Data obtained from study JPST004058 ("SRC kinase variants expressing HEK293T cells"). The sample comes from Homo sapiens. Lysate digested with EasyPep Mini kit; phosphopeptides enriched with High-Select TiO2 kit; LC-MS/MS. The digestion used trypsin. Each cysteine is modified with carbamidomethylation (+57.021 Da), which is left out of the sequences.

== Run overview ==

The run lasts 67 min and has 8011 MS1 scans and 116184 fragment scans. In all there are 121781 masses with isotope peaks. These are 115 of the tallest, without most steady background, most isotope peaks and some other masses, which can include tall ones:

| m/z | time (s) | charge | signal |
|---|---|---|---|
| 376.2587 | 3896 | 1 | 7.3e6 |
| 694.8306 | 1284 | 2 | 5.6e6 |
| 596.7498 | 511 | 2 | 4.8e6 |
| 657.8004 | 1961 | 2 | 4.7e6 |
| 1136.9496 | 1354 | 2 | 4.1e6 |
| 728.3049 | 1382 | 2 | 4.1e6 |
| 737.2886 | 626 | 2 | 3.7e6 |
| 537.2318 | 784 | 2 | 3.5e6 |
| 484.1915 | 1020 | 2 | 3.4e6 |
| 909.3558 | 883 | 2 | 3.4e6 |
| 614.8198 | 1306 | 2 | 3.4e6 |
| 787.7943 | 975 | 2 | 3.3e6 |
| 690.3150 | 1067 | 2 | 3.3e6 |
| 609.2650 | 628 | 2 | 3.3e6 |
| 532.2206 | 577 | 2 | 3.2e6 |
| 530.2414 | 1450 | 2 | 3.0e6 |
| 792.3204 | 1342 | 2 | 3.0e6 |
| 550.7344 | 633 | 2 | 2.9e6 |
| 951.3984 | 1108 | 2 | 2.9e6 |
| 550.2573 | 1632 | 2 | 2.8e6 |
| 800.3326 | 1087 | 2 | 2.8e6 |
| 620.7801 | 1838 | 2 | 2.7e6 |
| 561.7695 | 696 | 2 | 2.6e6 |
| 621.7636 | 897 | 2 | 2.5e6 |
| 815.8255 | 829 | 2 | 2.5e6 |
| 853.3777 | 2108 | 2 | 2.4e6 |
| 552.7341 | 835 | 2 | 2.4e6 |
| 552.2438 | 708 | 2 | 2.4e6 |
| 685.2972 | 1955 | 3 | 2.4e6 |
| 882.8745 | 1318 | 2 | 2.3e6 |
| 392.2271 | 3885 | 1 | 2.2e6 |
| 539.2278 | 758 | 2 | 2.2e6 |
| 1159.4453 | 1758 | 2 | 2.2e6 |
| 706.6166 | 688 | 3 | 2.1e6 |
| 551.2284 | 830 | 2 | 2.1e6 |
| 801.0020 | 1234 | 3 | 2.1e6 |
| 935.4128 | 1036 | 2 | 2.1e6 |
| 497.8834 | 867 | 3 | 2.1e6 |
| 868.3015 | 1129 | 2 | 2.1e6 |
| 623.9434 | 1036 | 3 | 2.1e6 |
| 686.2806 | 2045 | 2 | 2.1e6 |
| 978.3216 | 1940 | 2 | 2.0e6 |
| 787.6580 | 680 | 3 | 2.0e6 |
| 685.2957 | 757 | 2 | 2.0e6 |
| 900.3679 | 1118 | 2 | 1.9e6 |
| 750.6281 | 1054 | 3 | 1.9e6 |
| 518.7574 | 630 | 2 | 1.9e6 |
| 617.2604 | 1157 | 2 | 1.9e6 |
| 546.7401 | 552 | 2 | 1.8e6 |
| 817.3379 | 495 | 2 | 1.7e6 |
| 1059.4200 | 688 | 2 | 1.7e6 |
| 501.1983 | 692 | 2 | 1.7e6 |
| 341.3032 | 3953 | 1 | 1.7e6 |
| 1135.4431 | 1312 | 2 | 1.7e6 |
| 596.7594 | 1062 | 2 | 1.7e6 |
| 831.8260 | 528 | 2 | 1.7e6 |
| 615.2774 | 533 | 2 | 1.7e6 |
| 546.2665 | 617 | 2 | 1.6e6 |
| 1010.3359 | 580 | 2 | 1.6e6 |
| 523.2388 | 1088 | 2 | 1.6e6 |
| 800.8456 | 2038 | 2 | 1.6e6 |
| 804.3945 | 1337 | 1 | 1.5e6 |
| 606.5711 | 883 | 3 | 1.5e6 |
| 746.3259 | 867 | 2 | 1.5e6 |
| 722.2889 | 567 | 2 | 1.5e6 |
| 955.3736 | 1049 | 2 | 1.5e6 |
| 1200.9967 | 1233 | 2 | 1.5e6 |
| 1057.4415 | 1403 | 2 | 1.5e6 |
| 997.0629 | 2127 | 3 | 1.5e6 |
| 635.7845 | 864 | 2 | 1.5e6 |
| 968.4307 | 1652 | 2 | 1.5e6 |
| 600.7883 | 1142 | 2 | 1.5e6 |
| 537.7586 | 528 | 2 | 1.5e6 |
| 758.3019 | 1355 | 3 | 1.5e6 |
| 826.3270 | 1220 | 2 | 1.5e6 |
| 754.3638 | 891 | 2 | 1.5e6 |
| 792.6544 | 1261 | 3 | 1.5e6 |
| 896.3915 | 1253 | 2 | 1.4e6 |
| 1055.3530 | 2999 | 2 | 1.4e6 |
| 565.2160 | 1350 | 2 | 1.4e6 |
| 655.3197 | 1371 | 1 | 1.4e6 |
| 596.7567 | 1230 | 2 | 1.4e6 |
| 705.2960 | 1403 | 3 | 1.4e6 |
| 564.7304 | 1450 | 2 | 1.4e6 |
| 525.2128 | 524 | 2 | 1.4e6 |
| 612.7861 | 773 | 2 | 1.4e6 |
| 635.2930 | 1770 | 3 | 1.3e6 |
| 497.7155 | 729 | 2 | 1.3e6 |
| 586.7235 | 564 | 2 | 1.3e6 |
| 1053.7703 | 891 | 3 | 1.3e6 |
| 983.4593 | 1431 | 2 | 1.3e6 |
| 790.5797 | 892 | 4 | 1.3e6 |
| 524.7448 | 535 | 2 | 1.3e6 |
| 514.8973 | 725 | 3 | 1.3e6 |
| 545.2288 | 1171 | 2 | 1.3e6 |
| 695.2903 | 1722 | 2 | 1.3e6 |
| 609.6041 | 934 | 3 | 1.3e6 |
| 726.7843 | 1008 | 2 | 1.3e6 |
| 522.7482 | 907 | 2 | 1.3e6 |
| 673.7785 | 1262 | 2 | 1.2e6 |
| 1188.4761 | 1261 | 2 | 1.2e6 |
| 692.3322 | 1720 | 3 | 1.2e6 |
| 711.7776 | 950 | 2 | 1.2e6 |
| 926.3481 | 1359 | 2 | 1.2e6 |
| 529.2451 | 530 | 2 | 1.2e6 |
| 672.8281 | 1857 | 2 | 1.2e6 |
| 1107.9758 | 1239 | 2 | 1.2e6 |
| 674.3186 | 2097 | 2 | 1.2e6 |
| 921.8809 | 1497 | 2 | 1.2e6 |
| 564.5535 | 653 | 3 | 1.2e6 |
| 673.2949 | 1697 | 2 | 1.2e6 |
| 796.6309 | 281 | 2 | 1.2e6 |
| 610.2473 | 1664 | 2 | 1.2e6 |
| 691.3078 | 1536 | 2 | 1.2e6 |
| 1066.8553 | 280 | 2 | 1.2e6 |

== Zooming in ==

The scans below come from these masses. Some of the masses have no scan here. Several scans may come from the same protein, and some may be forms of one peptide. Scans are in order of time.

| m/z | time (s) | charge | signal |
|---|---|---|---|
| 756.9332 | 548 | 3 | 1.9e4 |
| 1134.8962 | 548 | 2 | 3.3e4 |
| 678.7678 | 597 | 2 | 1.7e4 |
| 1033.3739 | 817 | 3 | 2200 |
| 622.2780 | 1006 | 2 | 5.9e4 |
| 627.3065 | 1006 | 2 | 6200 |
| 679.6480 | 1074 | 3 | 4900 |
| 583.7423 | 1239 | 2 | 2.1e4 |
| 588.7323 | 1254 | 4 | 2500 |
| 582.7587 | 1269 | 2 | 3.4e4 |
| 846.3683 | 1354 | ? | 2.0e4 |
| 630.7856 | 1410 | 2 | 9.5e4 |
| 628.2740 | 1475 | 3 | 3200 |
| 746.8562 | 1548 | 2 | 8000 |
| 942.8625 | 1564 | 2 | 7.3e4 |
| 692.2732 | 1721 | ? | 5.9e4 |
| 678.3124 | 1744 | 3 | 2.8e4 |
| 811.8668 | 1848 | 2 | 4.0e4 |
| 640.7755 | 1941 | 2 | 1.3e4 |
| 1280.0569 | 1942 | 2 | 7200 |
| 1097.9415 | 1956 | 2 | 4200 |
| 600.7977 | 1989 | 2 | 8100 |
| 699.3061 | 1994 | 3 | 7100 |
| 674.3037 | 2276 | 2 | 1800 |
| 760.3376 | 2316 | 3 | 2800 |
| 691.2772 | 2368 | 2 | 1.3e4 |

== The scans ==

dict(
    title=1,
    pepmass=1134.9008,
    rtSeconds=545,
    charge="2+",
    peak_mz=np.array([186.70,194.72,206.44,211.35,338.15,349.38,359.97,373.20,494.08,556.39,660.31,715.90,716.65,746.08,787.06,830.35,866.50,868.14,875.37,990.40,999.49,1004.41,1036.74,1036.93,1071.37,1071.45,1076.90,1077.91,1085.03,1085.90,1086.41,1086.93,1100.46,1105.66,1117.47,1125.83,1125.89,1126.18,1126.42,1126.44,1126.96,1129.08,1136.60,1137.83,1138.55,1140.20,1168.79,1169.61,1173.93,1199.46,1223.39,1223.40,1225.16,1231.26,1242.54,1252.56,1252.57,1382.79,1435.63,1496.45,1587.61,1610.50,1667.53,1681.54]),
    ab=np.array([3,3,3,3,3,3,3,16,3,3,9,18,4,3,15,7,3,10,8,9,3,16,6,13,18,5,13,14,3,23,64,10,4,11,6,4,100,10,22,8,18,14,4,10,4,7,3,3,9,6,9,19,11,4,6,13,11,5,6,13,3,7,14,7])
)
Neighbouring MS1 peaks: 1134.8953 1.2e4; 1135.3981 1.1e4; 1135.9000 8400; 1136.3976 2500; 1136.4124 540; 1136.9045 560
Peptide call: ENQSEGKGS[Phospho]DS[Phospho]DSEGDNPEK
P(correct): 0.85
From: Vacuolar protein sorting-associated protein 4A (VPS4A, Q9UN37)
Marked peaks: 373.20 [y3]; 875.37 [y8]; 990.40 [y9]; 1496.45 [y13]; 1681.54 [y15]; 1610.50 [b14]; 1667.53 [b15]; 1085.90 [prec-H3PO4²⁺]; 1125.89 [prec-H2O²⁺]

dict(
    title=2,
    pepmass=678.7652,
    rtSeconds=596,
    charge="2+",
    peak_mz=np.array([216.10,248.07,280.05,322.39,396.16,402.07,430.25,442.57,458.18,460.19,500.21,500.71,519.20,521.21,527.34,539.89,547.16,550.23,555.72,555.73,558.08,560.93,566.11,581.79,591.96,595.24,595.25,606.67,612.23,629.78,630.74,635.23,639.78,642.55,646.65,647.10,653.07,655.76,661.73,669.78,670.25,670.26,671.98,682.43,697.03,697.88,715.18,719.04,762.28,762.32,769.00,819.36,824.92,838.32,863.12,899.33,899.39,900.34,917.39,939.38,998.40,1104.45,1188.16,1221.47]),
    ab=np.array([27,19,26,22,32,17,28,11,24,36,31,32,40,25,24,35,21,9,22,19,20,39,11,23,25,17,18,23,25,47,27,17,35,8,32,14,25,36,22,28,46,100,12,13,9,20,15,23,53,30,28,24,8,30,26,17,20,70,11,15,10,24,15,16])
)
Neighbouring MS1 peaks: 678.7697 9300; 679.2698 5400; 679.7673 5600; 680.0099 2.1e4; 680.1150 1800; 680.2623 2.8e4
Peptide call: NDEVHQDTY[Phospho]R
P(correct): 0.99
From: TBC1 domain family member 22A (TBC1D22A, Q8WUA7)
Marked peaks: 519.20 [y3]; 762.28 [y5]; 899.33 [y6]; 998.40 [y7]; 458.18 [b4]; 595.24 [b5]; 838.32 [b7]; 939.38 [b8]; 555.72 [y8-NH3²⁺]; 629.78 [prec-H3PO4²⁺]; 670.25 [prec-NH3²⁺]

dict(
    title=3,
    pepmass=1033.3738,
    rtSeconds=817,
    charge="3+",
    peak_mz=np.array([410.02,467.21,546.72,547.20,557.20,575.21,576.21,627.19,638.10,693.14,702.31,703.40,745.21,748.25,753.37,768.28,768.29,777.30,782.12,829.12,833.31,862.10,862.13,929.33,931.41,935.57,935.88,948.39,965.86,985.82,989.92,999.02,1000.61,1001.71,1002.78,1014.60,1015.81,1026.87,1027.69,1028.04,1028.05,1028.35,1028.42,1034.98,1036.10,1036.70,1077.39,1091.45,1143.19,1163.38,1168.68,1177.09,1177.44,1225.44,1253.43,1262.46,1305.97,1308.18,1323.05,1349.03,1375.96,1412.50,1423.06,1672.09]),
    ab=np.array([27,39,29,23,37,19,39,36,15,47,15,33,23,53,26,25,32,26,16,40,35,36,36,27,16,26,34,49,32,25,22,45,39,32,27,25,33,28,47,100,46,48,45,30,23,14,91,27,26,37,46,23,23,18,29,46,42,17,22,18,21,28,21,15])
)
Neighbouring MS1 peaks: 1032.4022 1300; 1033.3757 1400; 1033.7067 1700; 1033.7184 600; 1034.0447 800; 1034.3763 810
Peptide call: DSGNNSGDQATEEEEGGY[Phospho]SCGTAESHDSK
P(correct): 0.50
Not ruled out: DSGNNSGDQATEEEEGGYS[Phospho]CGTAESHDSK, probability 0.10
From: Trimethylguanosine synthase (TGS1, Q96RS0), if the peptide is right
Marked peaks (top candidate): 702.31 [y6]; 931.41 [y9]; 1091.45 [y10]; 768.28 [y14²⁺]; 1262.46 [y23²⁺]; 1305.97 [y24²⁺]; 575.21 [b6]; 1225.44 [y22-NH3²⁺]; 1253.43 [y23-H2O²⁺]; 557.20 [b6-H2O]; 929.33 [b10-NH3]; 1027.69 [prec-NH3³⁺]

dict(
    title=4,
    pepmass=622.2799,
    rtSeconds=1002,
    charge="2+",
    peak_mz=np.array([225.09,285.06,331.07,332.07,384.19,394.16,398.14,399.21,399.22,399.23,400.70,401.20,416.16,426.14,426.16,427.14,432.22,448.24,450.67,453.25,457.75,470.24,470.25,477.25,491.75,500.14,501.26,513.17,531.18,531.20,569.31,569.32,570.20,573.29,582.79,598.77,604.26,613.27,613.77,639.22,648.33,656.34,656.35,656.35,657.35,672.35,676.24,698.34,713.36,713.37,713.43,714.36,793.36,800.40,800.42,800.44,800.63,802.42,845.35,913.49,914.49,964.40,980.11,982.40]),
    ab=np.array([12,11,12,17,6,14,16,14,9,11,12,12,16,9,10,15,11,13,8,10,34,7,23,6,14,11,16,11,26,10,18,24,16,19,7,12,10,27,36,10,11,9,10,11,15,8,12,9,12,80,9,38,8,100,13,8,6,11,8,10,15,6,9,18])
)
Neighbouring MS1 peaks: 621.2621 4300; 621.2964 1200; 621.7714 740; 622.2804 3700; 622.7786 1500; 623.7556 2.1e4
Peptide call: Y[Phospho]SLSGSVAHSR
P(correct): 0.99
From: SURP and G-patch domain-containing protein 2 (SUGP2, Q8IX01)
Marked peaks: 399.21 [y3]; 470.25 [y4]; 569.31 [y5]; 656.35 [y6]; 713.37 [y7]; 800.40 [y8]; 400.70 [y8²⁺]; 913.49 [y9]; 331.07 [b2]; 531.18 [b4]; 845.35 [b8]; 982.40 [b9]; 448.24 [y9-H2O²⁺]; 491.75 [y10-H2O²⁺]; 426.14 [b3-H2O]; 513.17 [b4-H2O]; 570.20 [b5-H2O]; 964.40 [b9-H2O]; 416.16 [a3]; 573.29 [prec-H3PO4²⁺]; 613.27 [prec-H2O²⁺]; 613.77 [prec-NH3²⁺]; 401.20 [y8²⁺ 13C]

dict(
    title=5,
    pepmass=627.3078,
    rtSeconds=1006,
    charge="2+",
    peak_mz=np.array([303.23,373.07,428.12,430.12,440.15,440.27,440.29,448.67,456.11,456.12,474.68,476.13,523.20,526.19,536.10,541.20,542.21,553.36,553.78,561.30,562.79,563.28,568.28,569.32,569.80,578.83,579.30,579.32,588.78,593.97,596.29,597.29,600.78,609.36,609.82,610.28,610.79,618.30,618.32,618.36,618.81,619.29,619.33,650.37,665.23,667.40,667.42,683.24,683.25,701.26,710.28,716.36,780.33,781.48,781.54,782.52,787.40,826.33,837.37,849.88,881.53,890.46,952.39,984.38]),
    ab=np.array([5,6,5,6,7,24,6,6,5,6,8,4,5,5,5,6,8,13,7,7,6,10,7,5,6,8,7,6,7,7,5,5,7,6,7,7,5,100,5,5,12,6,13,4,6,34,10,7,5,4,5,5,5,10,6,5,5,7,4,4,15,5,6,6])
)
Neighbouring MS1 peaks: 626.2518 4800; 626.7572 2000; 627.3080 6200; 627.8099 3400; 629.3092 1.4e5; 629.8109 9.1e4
Peptide call: EY[Phospho]TINIHKR
P(correct): 0.99
From: Large ribosomal subunit protein eL31 (RPL31, P62899)
Marked peaks: 440.27 [y3]; 553.36 [y4]; 667.40 [y5]; 881.53 [y7]; 562.79 [y8²⁺]; 373.07 [b2]; 701.26 [b5]; 650.37 [y5-NH3]; 553.78 [y8-H2O²⁺]; 456.12 [b3-H2O]; 683.24 [b5-H2O]; 618.30 [prec-H2O²⁺]

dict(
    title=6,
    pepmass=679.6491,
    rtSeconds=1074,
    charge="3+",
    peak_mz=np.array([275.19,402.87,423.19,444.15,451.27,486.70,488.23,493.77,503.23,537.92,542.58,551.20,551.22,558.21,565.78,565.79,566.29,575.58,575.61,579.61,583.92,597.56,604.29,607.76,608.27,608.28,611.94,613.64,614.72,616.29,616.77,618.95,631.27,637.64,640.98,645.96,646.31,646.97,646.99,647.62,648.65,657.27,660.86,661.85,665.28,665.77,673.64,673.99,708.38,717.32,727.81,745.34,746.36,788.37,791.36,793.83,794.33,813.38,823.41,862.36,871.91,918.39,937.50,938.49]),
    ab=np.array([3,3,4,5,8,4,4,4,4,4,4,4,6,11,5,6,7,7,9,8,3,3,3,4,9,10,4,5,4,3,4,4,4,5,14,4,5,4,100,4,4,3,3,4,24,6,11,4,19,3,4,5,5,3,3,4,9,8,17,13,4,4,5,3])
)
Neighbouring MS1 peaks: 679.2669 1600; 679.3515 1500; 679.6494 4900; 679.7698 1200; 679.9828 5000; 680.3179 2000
Peptide call: TLVHS[Phospho]SSDGHIDPQHAAGK
P(correct): 0.35
Not ruled out: TLVHSS[Phospho]SDGHIDPQHAAGK, probability 0.30; TLVHSSS[Phospho]DGHIDPQHAAGK, probability 0.20
From: TGF-beta-activated kinase 1 and MAP3K7-binding protein 3 (TAB3, Q8N5C8)
Marked peaks (top candidate): 708.38 [y7]; 823.41 [y8]; 565.79 [y11²⁺]; 793.83 [y15²⁺]; 862.36 [y16²⁺]; 608.27 [y17³⁺]; 645.96 [y18³⁺]; 451.27 [b4]; 551.22 [b10²⁺]; 607.76 [b11²⁺]; 665.28 [b12²⁺]; 813.38 [y16-H3PO4²⁺]; 616.29 [b12-H3PO4²⁺]; 646.99 [prec-H3PO4³⁺]; 673.64 [prec-H2O³⁺]

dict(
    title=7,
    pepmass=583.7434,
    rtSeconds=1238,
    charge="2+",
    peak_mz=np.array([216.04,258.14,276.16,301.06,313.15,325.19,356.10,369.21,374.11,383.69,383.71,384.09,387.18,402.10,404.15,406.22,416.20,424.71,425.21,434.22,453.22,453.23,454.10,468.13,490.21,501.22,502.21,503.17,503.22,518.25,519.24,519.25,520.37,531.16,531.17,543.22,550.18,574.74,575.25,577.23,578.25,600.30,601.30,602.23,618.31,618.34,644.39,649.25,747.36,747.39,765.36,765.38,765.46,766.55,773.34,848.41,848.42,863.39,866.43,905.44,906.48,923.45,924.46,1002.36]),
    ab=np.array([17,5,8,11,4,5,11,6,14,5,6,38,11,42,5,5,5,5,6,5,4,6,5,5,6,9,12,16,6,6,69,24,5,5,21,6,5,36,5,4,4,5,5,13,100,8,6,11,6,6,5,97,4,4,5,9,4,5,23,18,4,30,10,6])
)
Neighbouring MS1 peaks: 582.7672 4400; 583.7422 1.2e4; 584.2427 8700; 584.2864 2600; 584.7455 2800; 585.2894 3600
Peptide call: Y[Phospho]GTFVNEEK
P(correct): 0.99
From: Nibrin (NBN, O60934)
Marked peaks: 276.16 [y2]; 519.24 [y4]; 618.31 [y5]; 765.38 [y6]; 866.43 [y7]; 923.45 [y8]; 301.06 [b2]; 402.10 [b3]; 258.14 [y2-H2O]; 387.18 [y3-H2O]; 502.21 [y4-NH3]; 600.30 [y5-H2O]; 747.36 [y6-H2O]; 848.41 [y7-H2O]; 424.71 [y7-H2O²⁺]; 905.44 [y8-H2O]; 453.23 [y8-H2O²⁺]; 384.09 [b3-H2O]; 531.17 [b4-H2O]; 1002.36 [b8-H2O]; 374.11 [a3]; 574.74 [prec-H2O²⁺]; 425.21 [y7-H2O²⁺ 13C]

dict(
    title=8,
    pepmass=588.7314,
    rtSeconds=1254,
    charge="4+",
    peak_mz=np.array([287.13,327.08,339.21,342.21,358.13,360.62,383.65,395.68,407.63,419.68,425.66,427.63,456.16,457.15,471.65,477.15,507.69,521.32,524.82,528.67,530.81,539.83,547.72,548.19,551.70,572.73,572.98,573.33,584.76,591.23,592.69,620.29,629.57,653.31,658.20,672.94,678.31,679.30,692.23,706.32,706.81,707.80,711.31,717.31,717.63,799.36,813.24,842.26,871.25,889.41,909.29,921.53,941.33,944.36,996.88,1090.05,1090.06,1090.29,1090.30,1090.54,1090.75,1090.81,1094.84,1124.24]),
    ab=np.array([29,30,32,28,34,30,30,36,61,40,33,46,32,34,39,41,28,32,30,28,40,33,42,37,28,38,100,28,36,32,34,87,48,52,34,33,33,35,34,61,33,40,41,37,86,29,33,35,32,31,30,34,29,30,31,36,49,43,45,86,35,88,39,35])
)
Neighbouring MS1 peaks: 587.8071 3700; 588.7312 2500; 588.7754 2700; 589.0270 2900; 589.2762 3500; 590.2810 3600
Peptide call: GM[Oxidation]GGHGY[Phospho]GGAGDASSGFHGGHFVH
P(correct): 0.70
From: Heterogeneous nuclear ribonucleoprotein H3 (HNRNPH3, P31942), if the peptide is right
Marked peaks: 653.31 [y6]; 395.68 [y7²⁺]; 584.76 [y11²⁺]; 620.29 [y12²⁺]; 706.32 [y14²⁺]; 813.24 [b8]; 592.69 [b13²⁺]; 572.73 [prec-CH4SO⁴⁺]; 572.98 [prec-CH4SO⁴⁺ 13C]

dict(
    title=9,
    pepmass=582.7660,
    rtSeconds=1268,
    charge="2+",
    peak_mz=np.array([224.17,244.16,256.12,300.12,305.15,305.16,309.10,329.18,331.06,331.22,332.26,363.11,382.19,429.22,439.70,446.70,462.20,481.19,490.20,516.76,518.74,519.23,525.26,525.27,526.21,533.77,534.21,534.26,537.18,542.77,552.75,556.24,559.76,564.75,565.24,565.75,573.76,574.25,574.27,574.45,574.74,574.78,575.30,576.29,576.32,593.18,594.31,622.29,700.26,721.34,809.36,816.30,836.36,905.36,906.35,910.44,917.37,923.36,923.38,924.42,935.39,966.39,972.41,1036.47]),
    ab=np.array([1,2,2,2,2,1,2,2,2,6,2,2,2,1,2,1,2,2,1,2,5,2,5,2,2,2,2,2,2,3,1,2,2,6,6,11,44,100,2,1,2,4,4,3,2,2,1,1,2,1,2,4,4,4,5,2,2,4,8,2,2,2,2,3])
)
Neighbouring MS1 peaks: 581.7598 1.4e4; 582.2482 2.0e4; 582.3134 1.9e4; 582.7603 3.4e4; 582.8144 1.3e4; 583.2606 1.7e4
Peptide call: QLSY[Phospho]FDRR
P(correct): 0.30
Marked peaks: 331.22 [y2]; 836.36 [y5]; 923.38 [y6]; 462.20 [y6²⁺]; 1036.47 [y7]; 518.74 [y7²⁺]; 329.18 [b3]; 429.22 [y3-NH3]; 575.30 [y4-H2O]; 576.29 [y4-NH3]; 905.36 [y6-H2O]; 906.35 [y6-NH3]; 816.30 [b6-H2O]; 972.41 [b7-H2O]; 533.77 [prec-H3PO4²⁺]; 573.76 [prec-H2O²⁺]; 574.25 [prec-NH3²⁺]

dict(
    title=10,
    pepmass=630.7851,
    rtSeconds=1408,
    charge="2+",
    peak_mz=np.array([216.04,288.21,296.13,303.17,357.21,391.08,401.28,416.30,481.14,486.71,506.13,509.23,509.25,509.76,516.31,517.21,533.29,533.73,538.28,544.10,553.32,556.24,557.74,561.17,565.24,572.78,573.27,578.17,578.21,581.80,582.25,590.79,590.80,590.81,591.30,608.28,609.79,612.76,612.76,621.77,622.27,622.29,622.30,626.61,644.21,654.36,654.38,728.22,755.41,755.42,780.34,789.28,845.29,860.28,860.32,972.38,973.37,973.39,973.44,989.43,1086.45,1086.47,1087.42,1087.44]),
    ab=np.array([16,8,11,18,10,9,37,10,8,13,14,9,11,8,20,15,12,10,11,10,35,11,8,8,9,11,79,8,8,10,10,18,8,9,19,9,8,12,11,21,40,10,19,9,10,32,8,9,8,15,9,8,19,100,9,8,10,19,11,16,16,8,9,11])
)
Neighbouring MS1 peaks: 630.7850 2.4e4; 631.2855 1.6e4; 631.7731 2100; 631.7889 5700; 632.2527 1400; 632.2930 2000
Peptide call: DREY[Phospho]TDIIR
P(correct): 0.99
From: Ubiquitin-conjugating enzyme E2 R1 (CDC34, P49427)
Marked peaks: 288.21 [y2]; 401.28 [y3]; 516.31 [y4]; 989.43 [y7]; 573.27 [y8²⁺]; 644.21 [b4]; 860.28 [b6]; 973.37 [b7]; 1086.45 [b8]; 486.71 [y7-NH3²⁺]; 728.22 [b5-NH3]; 581.80 [prec-H3PO4²⁺]; 621.77 [prec-H2O²⁺]; 622.27 [prec-NH3²⁺]

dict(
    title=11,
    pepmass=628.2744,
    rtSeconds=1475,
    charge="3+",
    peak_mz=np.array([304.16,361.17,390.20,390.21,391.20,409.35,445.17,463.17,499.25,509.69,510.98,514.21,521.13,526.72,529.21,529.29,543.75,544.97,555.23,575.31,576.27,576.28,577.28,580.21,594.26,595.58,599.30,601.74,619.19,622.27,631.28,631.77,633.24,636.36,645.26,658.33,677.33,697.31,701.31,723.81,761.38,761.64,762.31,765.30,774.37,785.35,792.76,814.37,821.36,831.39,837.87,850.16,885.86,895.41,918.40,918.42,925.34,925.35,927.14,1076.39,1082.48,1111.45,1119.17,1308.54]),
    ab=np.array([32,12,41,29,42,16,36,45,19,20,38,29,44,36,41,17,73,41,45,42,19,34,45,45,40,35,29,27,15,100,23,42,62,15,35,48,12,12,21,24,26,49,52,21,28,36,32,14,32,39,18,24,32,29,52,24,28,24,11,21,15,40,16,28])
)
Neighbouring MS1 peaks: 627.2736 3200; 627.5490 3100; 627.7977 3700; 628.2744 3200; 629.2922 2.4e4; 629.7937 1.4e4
Peptide call: LNKPY[Phospho]IY[Phospho]GPTSQGER
P(correct): 0.90
From: General transcription and DNA repair factor IIH helicase/translocase subunit XPB (ERCC3, P19447)
Marked peaks: 304.16 [y2]; 576.27 [y5]; 677.33 [y6]; 774.37 [y7]; 831.39 [y8]; 594.26 [y10²⁺]; 526.72 [b7²⁺]; 555.23 [b8²⁺]; 814.37 [y8-NH3]; 529.21 [y9-NH3²⁺]; 645.26 [b10-H2O²⁺]; 622.27 [prec-H2O³⁺]

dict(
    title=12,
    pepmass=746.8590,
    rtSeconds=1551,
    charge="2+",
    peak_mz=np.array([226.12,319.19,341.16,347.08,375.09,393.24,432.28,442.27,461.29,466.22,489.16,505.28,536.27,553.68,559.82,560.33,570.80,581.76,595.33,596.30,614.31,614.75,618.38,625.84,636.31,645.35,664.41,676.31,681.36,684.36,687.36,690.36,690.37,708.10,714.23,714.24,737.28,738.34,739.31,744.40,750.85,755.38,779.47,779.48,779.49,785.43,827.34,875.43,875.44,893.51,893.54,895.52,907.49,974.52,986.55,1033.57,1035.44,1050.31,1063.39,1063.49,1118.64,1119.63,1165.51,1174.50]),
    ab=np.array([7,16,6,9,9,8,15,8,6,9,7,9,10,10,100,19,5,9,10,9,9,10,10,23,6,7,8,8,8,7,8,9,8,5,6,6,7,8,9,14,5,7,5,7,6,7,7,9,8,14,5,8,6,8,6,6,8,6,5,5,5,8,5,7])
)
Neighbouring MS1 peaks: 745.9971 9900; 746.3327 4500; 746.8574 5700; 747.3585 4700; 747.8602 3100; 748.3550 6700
Peptide call: Y[Phospho]MPQNPHIIATK
P(correct): 0.90
From: Histone-binding protein RBBP7 (RBBP7, Q16576)
Marked peaks: 319.19 [y3]; 432.28 [y4]; 779.48 [y7]; 893.51 [y8]; 1118.64 [y10]; 559.82 [y10²⁺]; 714.23 [b5]; 1174.50 [b9]; 664.41 [y6-H2O]; 347.08 [a2]; 738.34 [prec-NH3²⁺]; 461.29 [int(PHII)]

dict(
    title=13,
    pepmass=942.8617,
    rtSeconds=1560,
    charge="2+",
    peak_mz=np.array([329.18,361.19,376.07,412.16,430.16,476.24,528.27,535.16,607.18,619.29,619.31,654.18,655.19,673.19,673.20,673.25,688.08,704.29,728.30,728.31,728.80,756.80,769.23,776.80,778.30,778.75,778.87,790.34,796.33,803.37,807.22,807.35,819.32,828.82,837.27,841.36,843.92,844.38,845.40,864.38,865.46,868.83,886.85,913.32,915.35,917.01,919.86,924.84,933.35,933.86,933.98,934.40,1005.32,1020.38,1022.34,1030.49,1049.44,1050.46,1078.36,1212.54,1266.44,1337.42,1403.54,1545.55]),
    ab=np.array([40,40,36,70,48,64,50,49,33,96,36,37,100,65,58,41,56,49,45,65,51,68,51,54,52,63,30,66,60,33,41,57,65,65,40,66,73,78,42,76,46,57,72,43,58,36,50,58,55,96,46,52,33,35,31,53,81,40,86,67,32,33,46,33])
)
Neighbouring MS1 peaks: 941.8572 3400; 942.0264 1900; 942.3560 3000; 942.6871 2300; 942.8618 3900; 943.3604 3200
Peptide call: GGGGSGGY[Phospho]YGQGGMSGGGWR
P(correct): 0.90
From: Heterogeneous nuclear ribonucleoprotein H3 (HNRNPH3, P31942)
Marked peaks: 619.29 [y6]; 807.35 [y8]; 864.38 [y9]; 1049.44 [y11]; 1212.54 [y12]; 756.80 [y14²⁺]; 828.82 [y16²⁺]; 430.16 [b7]; 673.20 [b8]; 1078.36 [b12]; 1266.44 [b14]; 790.34 [y8-NH3]; 776.80 [y15-NH3²⁺]; 412.16 [b7-H2O]; 655.19 [b8-H2O]; 933.86 [prec-H2O²⁺]

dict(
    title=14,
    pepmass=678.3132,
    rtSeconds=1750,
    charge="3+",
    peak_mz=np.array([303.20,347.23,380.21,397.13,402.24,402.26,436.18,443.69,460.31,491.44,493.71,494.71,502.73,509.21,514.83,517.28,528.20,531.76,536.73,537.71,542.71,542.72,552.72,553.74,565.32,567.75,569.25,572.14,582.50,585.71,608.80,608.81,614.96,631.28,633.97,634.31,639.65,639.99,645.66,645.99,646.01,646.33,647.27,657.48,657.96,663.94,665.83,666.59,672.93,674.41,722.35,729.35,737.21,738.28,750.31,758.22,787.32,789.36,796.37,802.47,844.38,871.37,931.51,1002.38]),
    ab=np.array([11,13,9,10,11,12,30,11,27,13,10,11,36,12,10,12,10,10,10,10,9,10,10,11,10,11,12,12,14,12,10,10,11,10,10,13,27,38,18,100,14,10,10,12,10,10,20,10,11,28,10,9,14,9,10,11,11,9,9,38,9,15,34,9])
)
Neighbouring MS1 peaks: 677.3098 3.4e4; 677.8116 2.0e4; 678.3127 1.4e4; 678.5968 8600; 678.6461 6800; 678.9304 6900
Peptide call: AAHVPENS[Phospho]DTEQDVLTVK
P(correct): 0.80
Not ruled out: AAHVPENSDT[Phospho]EQDVLTVK, probability 0.10
From: Zinc finger protein 106 (ZNF106, Q9H2Y7)
Marked peaks (top candidate): 347.23 [y3]; 460.31 [y4]; 674.41 [y6]; 802.47 [y7]; 931.51 [y8]; 787.32 [b14²⁺]; 608.80 [y11-H3PO4²⁺]; 665.83 [y12-H3PO4²⁺]; 502.73 [b10-H3PO4²⁺]; 542.71 [b10-H2O²⁺]; 631.28 [b12-H3PO4²⁺]; 645.66 [prec-H3PO4³⁺]

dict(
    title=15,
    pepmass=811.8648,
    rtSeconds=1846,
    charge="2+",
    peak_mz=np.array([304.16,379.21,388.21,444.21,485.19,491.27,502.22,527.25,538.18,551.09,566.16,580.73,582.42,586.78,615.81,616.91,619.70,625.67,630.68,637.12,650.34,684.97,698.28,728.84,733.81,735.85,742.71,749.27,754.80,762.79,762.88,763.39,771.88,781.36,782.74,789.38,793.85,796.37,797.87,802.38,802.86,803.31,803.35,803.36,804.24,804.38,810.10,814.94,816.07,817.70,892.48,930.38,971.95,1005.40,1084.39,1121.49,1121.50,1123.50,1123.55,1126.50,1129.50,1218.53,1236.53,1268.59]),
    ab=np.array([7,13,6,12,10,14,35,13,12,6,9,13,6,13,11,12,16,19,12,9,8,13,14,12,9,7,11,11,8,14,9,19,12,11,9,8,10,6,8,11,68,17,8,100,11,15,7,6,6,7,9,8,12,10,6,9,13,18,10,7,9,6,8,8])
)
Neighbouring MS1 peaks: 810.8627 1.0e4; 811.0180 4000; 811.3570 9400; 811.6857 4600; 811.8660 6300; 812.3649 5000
Peptide call: RETDFY[Phospho]LQSVER
P(correct): 0.85
From: Activator of basal transcription 1 (ABT1, Q9ULW3)
Marked peaks: 304.16 [y2]; 1121.50 [y8]; 1236.53 [y9]; 733.81 [y11²⁺]; 502.22 [b4]; 1005.40 [b7]; 1218.53 [y9-H2O]; 485.19 [b4-NH3]; 762.88 [prec-H3PO4²⁺]; 802.86 [prec-H2O²⁺]; 803.35 [prec-NH3²⁺]; 803.36 [prec-H2O²⁺ 13C]

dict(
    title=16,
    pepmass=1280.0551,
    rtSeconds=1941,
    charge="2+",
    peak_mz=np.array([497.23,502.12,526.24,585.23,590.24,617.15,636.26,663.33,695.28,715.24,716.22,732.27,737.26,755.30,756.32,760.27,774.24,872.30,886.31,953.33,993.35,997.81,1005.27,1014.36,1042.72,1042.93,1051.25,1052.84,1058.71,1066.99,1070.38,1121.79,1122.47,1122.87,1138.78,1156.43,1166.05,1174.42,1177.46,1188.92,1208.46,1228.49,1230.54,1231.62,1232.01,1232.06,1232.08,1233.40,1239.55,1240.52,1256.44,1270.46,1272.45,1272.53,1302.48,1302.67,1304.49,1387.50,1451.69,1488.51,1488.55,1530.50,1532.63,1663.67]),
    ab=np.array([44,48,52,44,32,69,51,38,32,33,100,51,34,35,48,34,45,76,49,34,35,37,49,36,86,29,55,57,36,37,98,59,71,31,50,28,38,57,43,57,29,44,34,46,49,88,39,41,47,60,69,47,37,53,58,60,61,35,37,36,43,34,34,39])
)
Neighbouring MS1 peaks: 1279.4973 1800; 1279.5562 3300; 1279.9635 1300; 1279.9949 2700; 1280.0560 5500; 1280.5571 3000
Peptide call: unknown

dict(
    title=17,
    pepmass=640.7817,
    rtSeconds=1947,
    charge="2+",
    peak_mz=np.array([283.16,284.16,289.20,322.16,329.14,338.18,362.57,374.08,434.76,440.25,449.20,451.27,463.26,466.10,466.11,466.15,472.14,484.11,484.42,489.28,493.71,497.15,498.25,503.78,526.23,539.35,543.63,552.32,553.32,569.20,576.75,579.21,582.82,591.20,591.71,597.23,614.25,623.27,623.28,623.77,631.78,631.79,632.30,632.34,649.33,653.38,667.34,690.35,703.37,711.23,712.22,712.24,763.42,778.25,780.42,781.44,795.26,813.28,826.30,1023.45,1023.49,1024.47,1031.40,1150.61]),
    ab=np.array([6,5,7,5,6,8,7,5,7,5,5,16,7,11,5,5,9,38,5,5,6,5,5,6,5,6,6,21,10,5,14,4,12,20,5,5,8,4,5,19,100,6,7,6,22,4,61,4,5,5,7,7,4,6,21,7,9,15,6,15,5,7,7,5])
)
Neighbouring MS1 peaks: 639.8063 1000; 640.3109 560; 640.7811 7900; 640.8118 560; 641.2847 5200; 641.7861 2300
Peptide call: QEY[Phospho]LDTLYR
P(correct): 0.99
From: Eukaryotic translation initiation factor 3 subunit E (EIF3E, P60228)
Marked peaks: 338.18 [y2]; 451.27 [y3]; 552.32 [y4]; 667.34 [y5]; 780.42 [y6]; 1023.45 [y7]; 576.75 [y8²⁺]; 649.33 [y5-H2O]; 484.11 [b3-NH3]; 711.23 [b5-H2O]; 712.22 [b5-NH3]; 813.28 [b6-NH3]; 631.78 [prec-H2O²⁺]; 472.14 [int(Y[Phospho]LD)]

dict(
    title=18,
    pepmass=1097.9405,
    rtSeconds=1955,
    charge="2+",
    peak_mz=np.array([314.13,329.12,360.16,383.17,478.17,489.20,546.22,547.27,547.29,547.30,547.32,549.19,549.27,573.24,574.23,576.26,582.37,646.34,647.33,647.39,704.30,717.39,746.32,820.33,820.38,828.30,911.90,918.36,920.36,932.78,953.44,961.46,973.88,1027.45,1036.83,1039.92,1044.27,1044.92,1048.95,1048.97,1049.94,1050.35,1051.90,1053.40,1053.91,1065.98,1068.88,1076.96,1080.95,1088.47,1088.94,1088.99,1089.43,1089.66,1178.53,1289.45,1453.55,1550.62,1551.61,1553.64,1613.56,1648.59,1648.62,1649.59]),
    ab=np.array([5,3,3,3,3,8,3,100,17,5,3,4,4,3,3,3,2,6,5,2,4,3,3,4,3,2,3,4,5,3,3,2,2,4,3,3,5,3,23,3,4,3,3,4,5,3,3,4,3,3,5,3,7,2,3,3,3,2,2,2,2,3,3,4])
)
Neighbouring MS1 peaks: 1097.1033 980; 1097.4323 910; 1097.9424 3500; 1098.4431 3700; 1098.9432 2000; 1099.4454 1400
Peptide call: MDIETNDTFS[Phospho]DEAVPESSK
P(correct): 0.70
Not ruled out: MDIETNDT[Phospho]FSDEAVPESSK, probability 0.15
From: Nibrin (NBN, O60934)
Marked peaks (top candidate): 547.27 [y5]; 646.34 [y6]; 717.39 [y7]; 961.46 [y9]; 918.36 [y16²⁺]; 360.16 [b3]; 489.20 [b4]; 704.30 [b6]; 920.36 [b8]; 1648.62 [b14]; 1550.62 [b14-H3PO4]; 1048.95 [prec-H3PO4²⁺]; 1088.94 [prec-H2O²⁺]; 1089.43 [prec-NH3²⁺]; 1551.61 [b14-H3PO4 13C]

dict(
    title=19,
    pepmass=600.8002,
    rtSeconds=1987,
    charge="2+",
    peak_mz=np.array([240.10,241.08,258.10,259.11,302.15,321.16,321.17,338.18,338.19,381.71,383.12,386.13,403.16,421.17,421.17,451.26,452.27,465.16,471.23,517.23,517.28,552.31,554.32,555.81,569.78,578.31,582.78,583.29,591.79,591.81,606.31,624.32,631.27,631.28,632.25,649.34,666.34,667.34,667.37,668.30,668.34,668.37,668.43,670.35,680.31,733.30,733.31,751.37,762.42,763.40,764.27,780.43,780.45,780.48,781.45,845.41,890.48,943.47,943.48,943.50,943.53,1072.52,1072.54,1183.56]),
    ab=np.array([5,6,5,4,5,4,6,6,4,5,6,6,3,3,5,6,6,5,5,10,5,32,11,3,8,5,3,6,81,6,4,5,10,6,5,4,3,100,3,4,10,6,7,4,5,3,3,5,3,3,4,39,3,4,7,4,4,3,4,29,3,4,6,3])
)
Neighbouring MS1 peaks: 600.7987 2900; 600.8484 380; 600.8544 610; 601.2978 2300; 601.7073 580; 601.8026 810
Compared with scan 17, the neutral mass is about 79.96 Da lighter. Shared peaks include that scan's y2, y3, y4, y5 and y6. Moved by the same mass: that scan's y7 to 943.50.
Peptide call: QEYLDTLYR
P(correct): 0.99
From: Eukaryotic translation initiation factor 3 subunit E (EIF3E, P60228)
Marked peaks: 338.18 [y2]; 451.26 [y3]; 552.31 [y4]; 667.34 [y5]; 780.43 [y6]; 943.50 [y7]; 1072.54 [y8]; 421.17 [b3]; 321.16 [y2-NH3]; 649.34 [y5-H2O]; 762.42 [y6-H2O]; 763.40 [y6-NH3]; 381.71 [y6-H2O²⁺]; 240.10 [b2-H2O]; 241.08 [b2-NH3]; 403.16 [b3-H2O]; 517.23 [b4-NH3]; 631.27 [b5-H2O]; 632.25 [b5-NH3]; 733.30 [b6-NH3]; 845.41 [b7-H2O]; 591.79 [prec-H2O²⁺]

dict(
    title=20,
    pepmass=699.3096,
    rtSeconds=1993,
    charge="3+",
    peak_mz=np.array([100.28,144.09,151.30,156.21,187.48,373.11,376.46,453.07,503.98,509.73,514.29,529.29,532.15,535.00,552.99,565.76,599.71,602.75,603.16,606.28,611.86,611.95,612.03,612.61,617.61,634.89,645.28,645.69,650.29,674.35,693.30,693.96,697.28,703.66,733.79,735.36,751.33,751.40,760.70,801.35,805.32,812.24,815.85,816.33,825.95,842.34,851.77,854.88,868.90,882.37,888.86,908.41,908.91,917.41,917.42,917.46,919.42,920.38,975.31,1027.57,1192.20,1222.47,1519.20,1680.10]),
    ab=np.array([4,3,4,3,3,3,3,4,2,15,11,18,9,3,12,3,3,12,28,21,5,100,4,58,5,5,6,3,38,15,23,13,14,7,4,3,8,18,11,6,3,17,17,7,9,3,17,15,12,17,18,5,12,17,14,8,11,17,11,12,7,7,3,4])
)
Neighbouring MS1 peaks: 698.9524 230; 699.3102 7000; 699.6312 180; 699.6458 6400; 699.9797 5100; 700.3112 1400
Peptide call: FDPY[Phospho]EHEALFHTPVEGK
P(correct): 0.90
From: GrpE protein homolog 1, mitochondrial (GRPEL1, Q9HAV7)
Marked peaks: 529.29 [y5]; 1027.57 [y9]; 514.29 [y9²⁺]; 868.90 [y14²⁺]; 917.41 [y15²⁺]; 611.95 [y15³⁺]; 650.29 [y16³⁺]; 733.79 [b11²⁺]; 882.37 [b14²⁺]; 674.35 [y12-NH3²⁺]; 908.41 [y15-H2O²⁺]; 908.91 [y15-NH3²⁺]; 693.30 [prec-H2O³⁺]

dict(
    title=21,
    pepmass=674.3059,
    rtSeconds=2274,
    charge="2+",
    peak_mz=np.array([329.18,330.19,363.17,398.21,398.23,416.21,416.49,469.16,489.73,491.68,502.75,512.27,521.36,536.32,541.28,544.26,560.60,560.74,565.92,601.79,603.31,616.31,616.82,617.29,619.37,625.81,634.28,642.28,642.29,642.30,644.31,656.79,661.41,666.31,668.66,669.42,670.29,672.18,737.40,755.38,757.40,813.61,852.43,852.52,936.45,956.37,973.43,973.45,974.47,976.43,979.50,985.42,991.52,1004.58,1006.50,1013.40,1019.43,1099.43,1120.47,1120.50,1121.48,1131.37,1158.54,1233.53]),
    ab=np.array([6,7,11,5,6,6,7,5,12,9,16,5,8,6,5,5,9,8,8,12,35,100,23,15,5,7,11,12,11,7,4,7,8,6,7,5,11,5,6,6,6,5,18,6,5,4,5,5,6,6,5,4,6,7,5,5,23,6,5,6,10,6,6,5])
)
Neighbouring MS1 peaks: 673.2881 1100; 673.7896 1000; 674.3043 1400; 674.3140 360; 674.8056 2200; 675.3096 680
Peptide call: GGLTS[Phospho]PIFCSTK
P(correct): 0.99
From: Proline-rich protein 12 (PRR12, Q9ULL5)
Marked peaks: 642.29 [y5]; 755.38 [y6]; 852.43 [y7]; 1019.43 [y8]; 1120.47 [y9]; 560.74 [y9²⁺]; 617.29 [y10²⁺]; 329.18 [b4]; 1013.40 [b9]; 398.21 [b5-H3PO4]; 985.42 [a9]

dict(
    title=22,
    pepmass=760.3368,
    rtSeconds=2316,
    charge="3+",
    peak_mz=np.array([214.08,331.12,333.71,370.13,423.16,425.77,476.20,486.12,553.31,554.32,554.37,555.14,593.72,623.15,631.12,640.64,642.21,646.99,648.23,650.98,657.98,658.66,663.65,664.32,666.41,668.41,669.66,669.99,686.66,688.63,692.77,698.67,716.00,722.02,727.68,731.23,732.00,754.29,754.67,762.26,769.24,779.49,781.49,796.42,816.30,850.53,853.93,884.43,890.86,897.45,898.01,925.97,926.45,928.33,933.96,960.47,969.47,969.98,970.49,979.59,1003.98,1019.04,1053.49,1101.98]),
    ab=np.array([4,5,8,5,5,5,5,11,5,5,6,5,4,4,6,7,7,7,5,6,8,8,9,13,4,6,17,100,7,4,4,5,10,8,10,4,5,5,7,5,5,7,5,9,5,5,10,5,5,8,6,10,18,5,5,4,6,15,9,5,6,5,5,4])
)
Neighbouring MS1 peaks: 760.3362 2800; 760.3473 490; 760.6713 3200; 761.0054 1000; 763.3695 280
Peptide call: SSS[Phospho]SGSDDYAYTQALLLHQR
P(correct): 0.35
Not ruled out: S[Phospho]SSSGSDDYAYTQALLLHQR, probability 0.25; SSSS[Phospho]GSDDYAYTQALLLHQR, probability 0.20; SS[Phospho]SSGSDDYAYTQALLLHQR, probability 0.15
From: TGF-beta-activated kinase 1 and MAP3K7-binding protein 3 (TAB3, Q8N5C8)
Marked peaks (top candidate): 553.31 [y4]; 666.41 [y5]; 333.71 [y5²⁺]; 779.49 [y6]; 850.53 [y7]; 425.77 [y7²⁺]; 796.42 [y13²⁺]; 853.93 [y14²⁺]; 897.45 [y15²⁺]; 925.97 [y16²⁺]; 969.47 [y17²⁺]; 486.12 [b5]; 960.47 [y17-H2O²⁺]; 331.12 [b4-H3PO4]; 555.14 [b6-H2O]; 1003.98 [b19-H3PO4²⁺]; 727.68 [prec-H3PO4³⁺]; 754.67 [prec-NH3³⁺]

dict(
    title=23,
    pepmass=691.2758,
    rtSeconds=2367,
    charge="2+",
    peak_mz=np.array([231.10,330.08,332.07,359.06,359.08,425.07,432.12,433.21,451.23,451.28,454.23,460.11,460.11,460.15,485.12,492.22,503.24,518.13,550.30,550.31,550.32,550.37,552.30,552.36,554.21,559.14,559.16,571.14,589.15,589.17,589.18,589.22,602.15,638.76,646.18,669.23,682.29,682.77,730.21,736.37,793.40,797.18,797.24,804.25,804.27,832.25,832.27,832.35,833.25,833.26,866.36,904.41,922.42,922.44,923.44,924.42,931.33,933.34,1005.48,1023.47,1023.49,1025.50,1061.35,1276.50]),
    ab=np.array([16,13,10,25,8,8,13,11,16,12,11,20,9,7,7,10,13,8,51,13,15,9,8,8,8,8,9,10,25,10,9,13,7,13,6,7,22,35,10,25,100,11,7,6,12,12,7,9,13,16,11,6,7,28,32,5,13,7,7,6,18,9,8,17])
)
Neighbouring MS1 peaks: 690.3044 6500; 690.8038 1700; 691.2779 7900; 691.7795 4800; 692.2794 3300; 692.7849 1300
Peptide call: DY[Phospho]TEGWVEFR
P(correct): 0.98
From: Activator of basal transcription 1 (ABT1, Q9ULW3)
Marked peaks: 451.23 [y3]; 550.30 [y4]; 736.37 [y5]; 793.40 [y6]; 922.44 [y7]; 1023.49 [y8]; 359.06 [b2]; 460.11 [b3]; 589.15 [b4]; 646.18 [b5]; 832.25 [b6]; 931.33 [b7]; 433.21 [y3-H2O]; 1005.48 [y8-H2O]; 503.24 [y8-H2O²⁺]; 571.14 [b4-H2O]; 432.12 [a3]; 682.77 [prec-NH3²⁺]; 231.10 [int(TE)]; 923.44 [y7 13C]

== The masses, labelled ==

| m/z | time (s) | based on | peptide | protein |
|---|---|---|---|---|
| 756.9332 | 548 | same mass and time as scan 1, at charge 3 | ENQSEGKGS[Phospho]DS[Phospho]DSEGDNPEK | VPS4A |
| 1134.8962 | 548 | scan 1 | ENQSEGKGS[Phospho]DS[Phospho]DSEGDNPEK | VPS4A |
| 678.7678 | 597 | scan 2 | NDEVHQDTY[Phospho]R | TBC1D22A |
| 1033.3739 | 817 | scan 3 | DSGNNSGDQATEEEEGGY[Phospho]SCGTAESHDSK (only a guess) | TGS1, if the peptide is right |
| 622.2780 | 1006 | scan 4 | Y[Phospho]SLSGSVAHSR | SUGP2 |
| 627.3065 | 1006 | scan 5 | EY[Phospho]TINIHKR | RPL31 |
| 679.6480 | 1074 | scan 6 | TLVHS[Phospho]SSDGHIDPQHAAGK (site uncertain) | TAB3 |
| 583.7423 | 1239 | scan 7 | Y[Phospho]GTFVNEEK | NBN |
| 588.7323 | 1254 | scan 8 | GM[Oxidation]GGHGY[Phospho]GGAGDASSGFHGGHFVH (uncertain) | HNRNPH3, if the peptide is right |
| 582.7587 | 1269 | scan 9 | QLSY[Phospho]FDRR (only a guess) | - |
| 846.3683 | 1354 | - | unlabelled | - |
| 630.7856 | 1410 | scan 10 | DREY[Phospho]TDIIR | CDC34 |
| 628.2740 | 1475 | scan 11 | LNKPY[Phospho]IY[Phospho]GPTSQGER | ERCC3 |
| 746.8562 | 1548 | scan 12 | Y[Phospho]MPQNPHIIATK | RBBP7 |
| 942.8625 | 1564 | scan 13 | GGGGSGGY[Phospho]YGQGGMSGGGWR | HNRNPH3 |
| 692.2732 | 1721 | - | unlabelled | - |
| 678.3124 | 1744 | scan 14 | AAHVPENS[Phospho]DTEQDVLTVK (site uncertain) | ZNF106 |
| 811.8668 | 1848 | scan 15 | RETDFY[Phospho]LQSVER | ABT1 |
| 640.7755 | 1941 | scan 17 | QEY[Phospho]LDTLYR | EIF3E |
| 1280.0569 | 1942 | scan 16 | unlabelled | - |
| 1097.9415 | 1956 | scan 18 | MDIETNDTFS[Phospho]DEAVPESSK (site uncertain) | NBN |
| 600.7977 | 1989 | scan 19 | QEYLDTLYR | EIF3E |
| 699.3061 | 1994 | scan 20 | FDPY[Phospho]EHEALFHTPVEGK | GRPEL1 |
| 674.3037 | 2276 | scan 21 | GGLTS[Phospho]PIFCSTK | PRR12 |
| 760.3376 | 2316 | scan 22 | SSS[Phospho]SGSDDYAYTQALLLHQR (site uncertain) | TAB3 |
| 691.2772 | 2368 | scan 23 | DY[Phospho]TEGWVEFR | ABT1 |

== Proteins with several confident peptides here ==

- Scans 6 and 22: 2 peptides of TGF-beta-activated kinase 1 and MAP3K7-binding protein 3 (TAB3, Q8N5C8). These scans cover residues 97-115 and 504-523 of its 712 residues.
- Scans 7 and 18: 2 peptides of Nibrin (NBN, O60934). These scans cover residues 74-82 and 595-613 of its 754 residues.
- Scans 15 and 23: 2 peptides of Activator of basal transcription 1 (ABT1, Q9ULW3). These scans cover residues 104-113 and 180-191 of its 272 residues.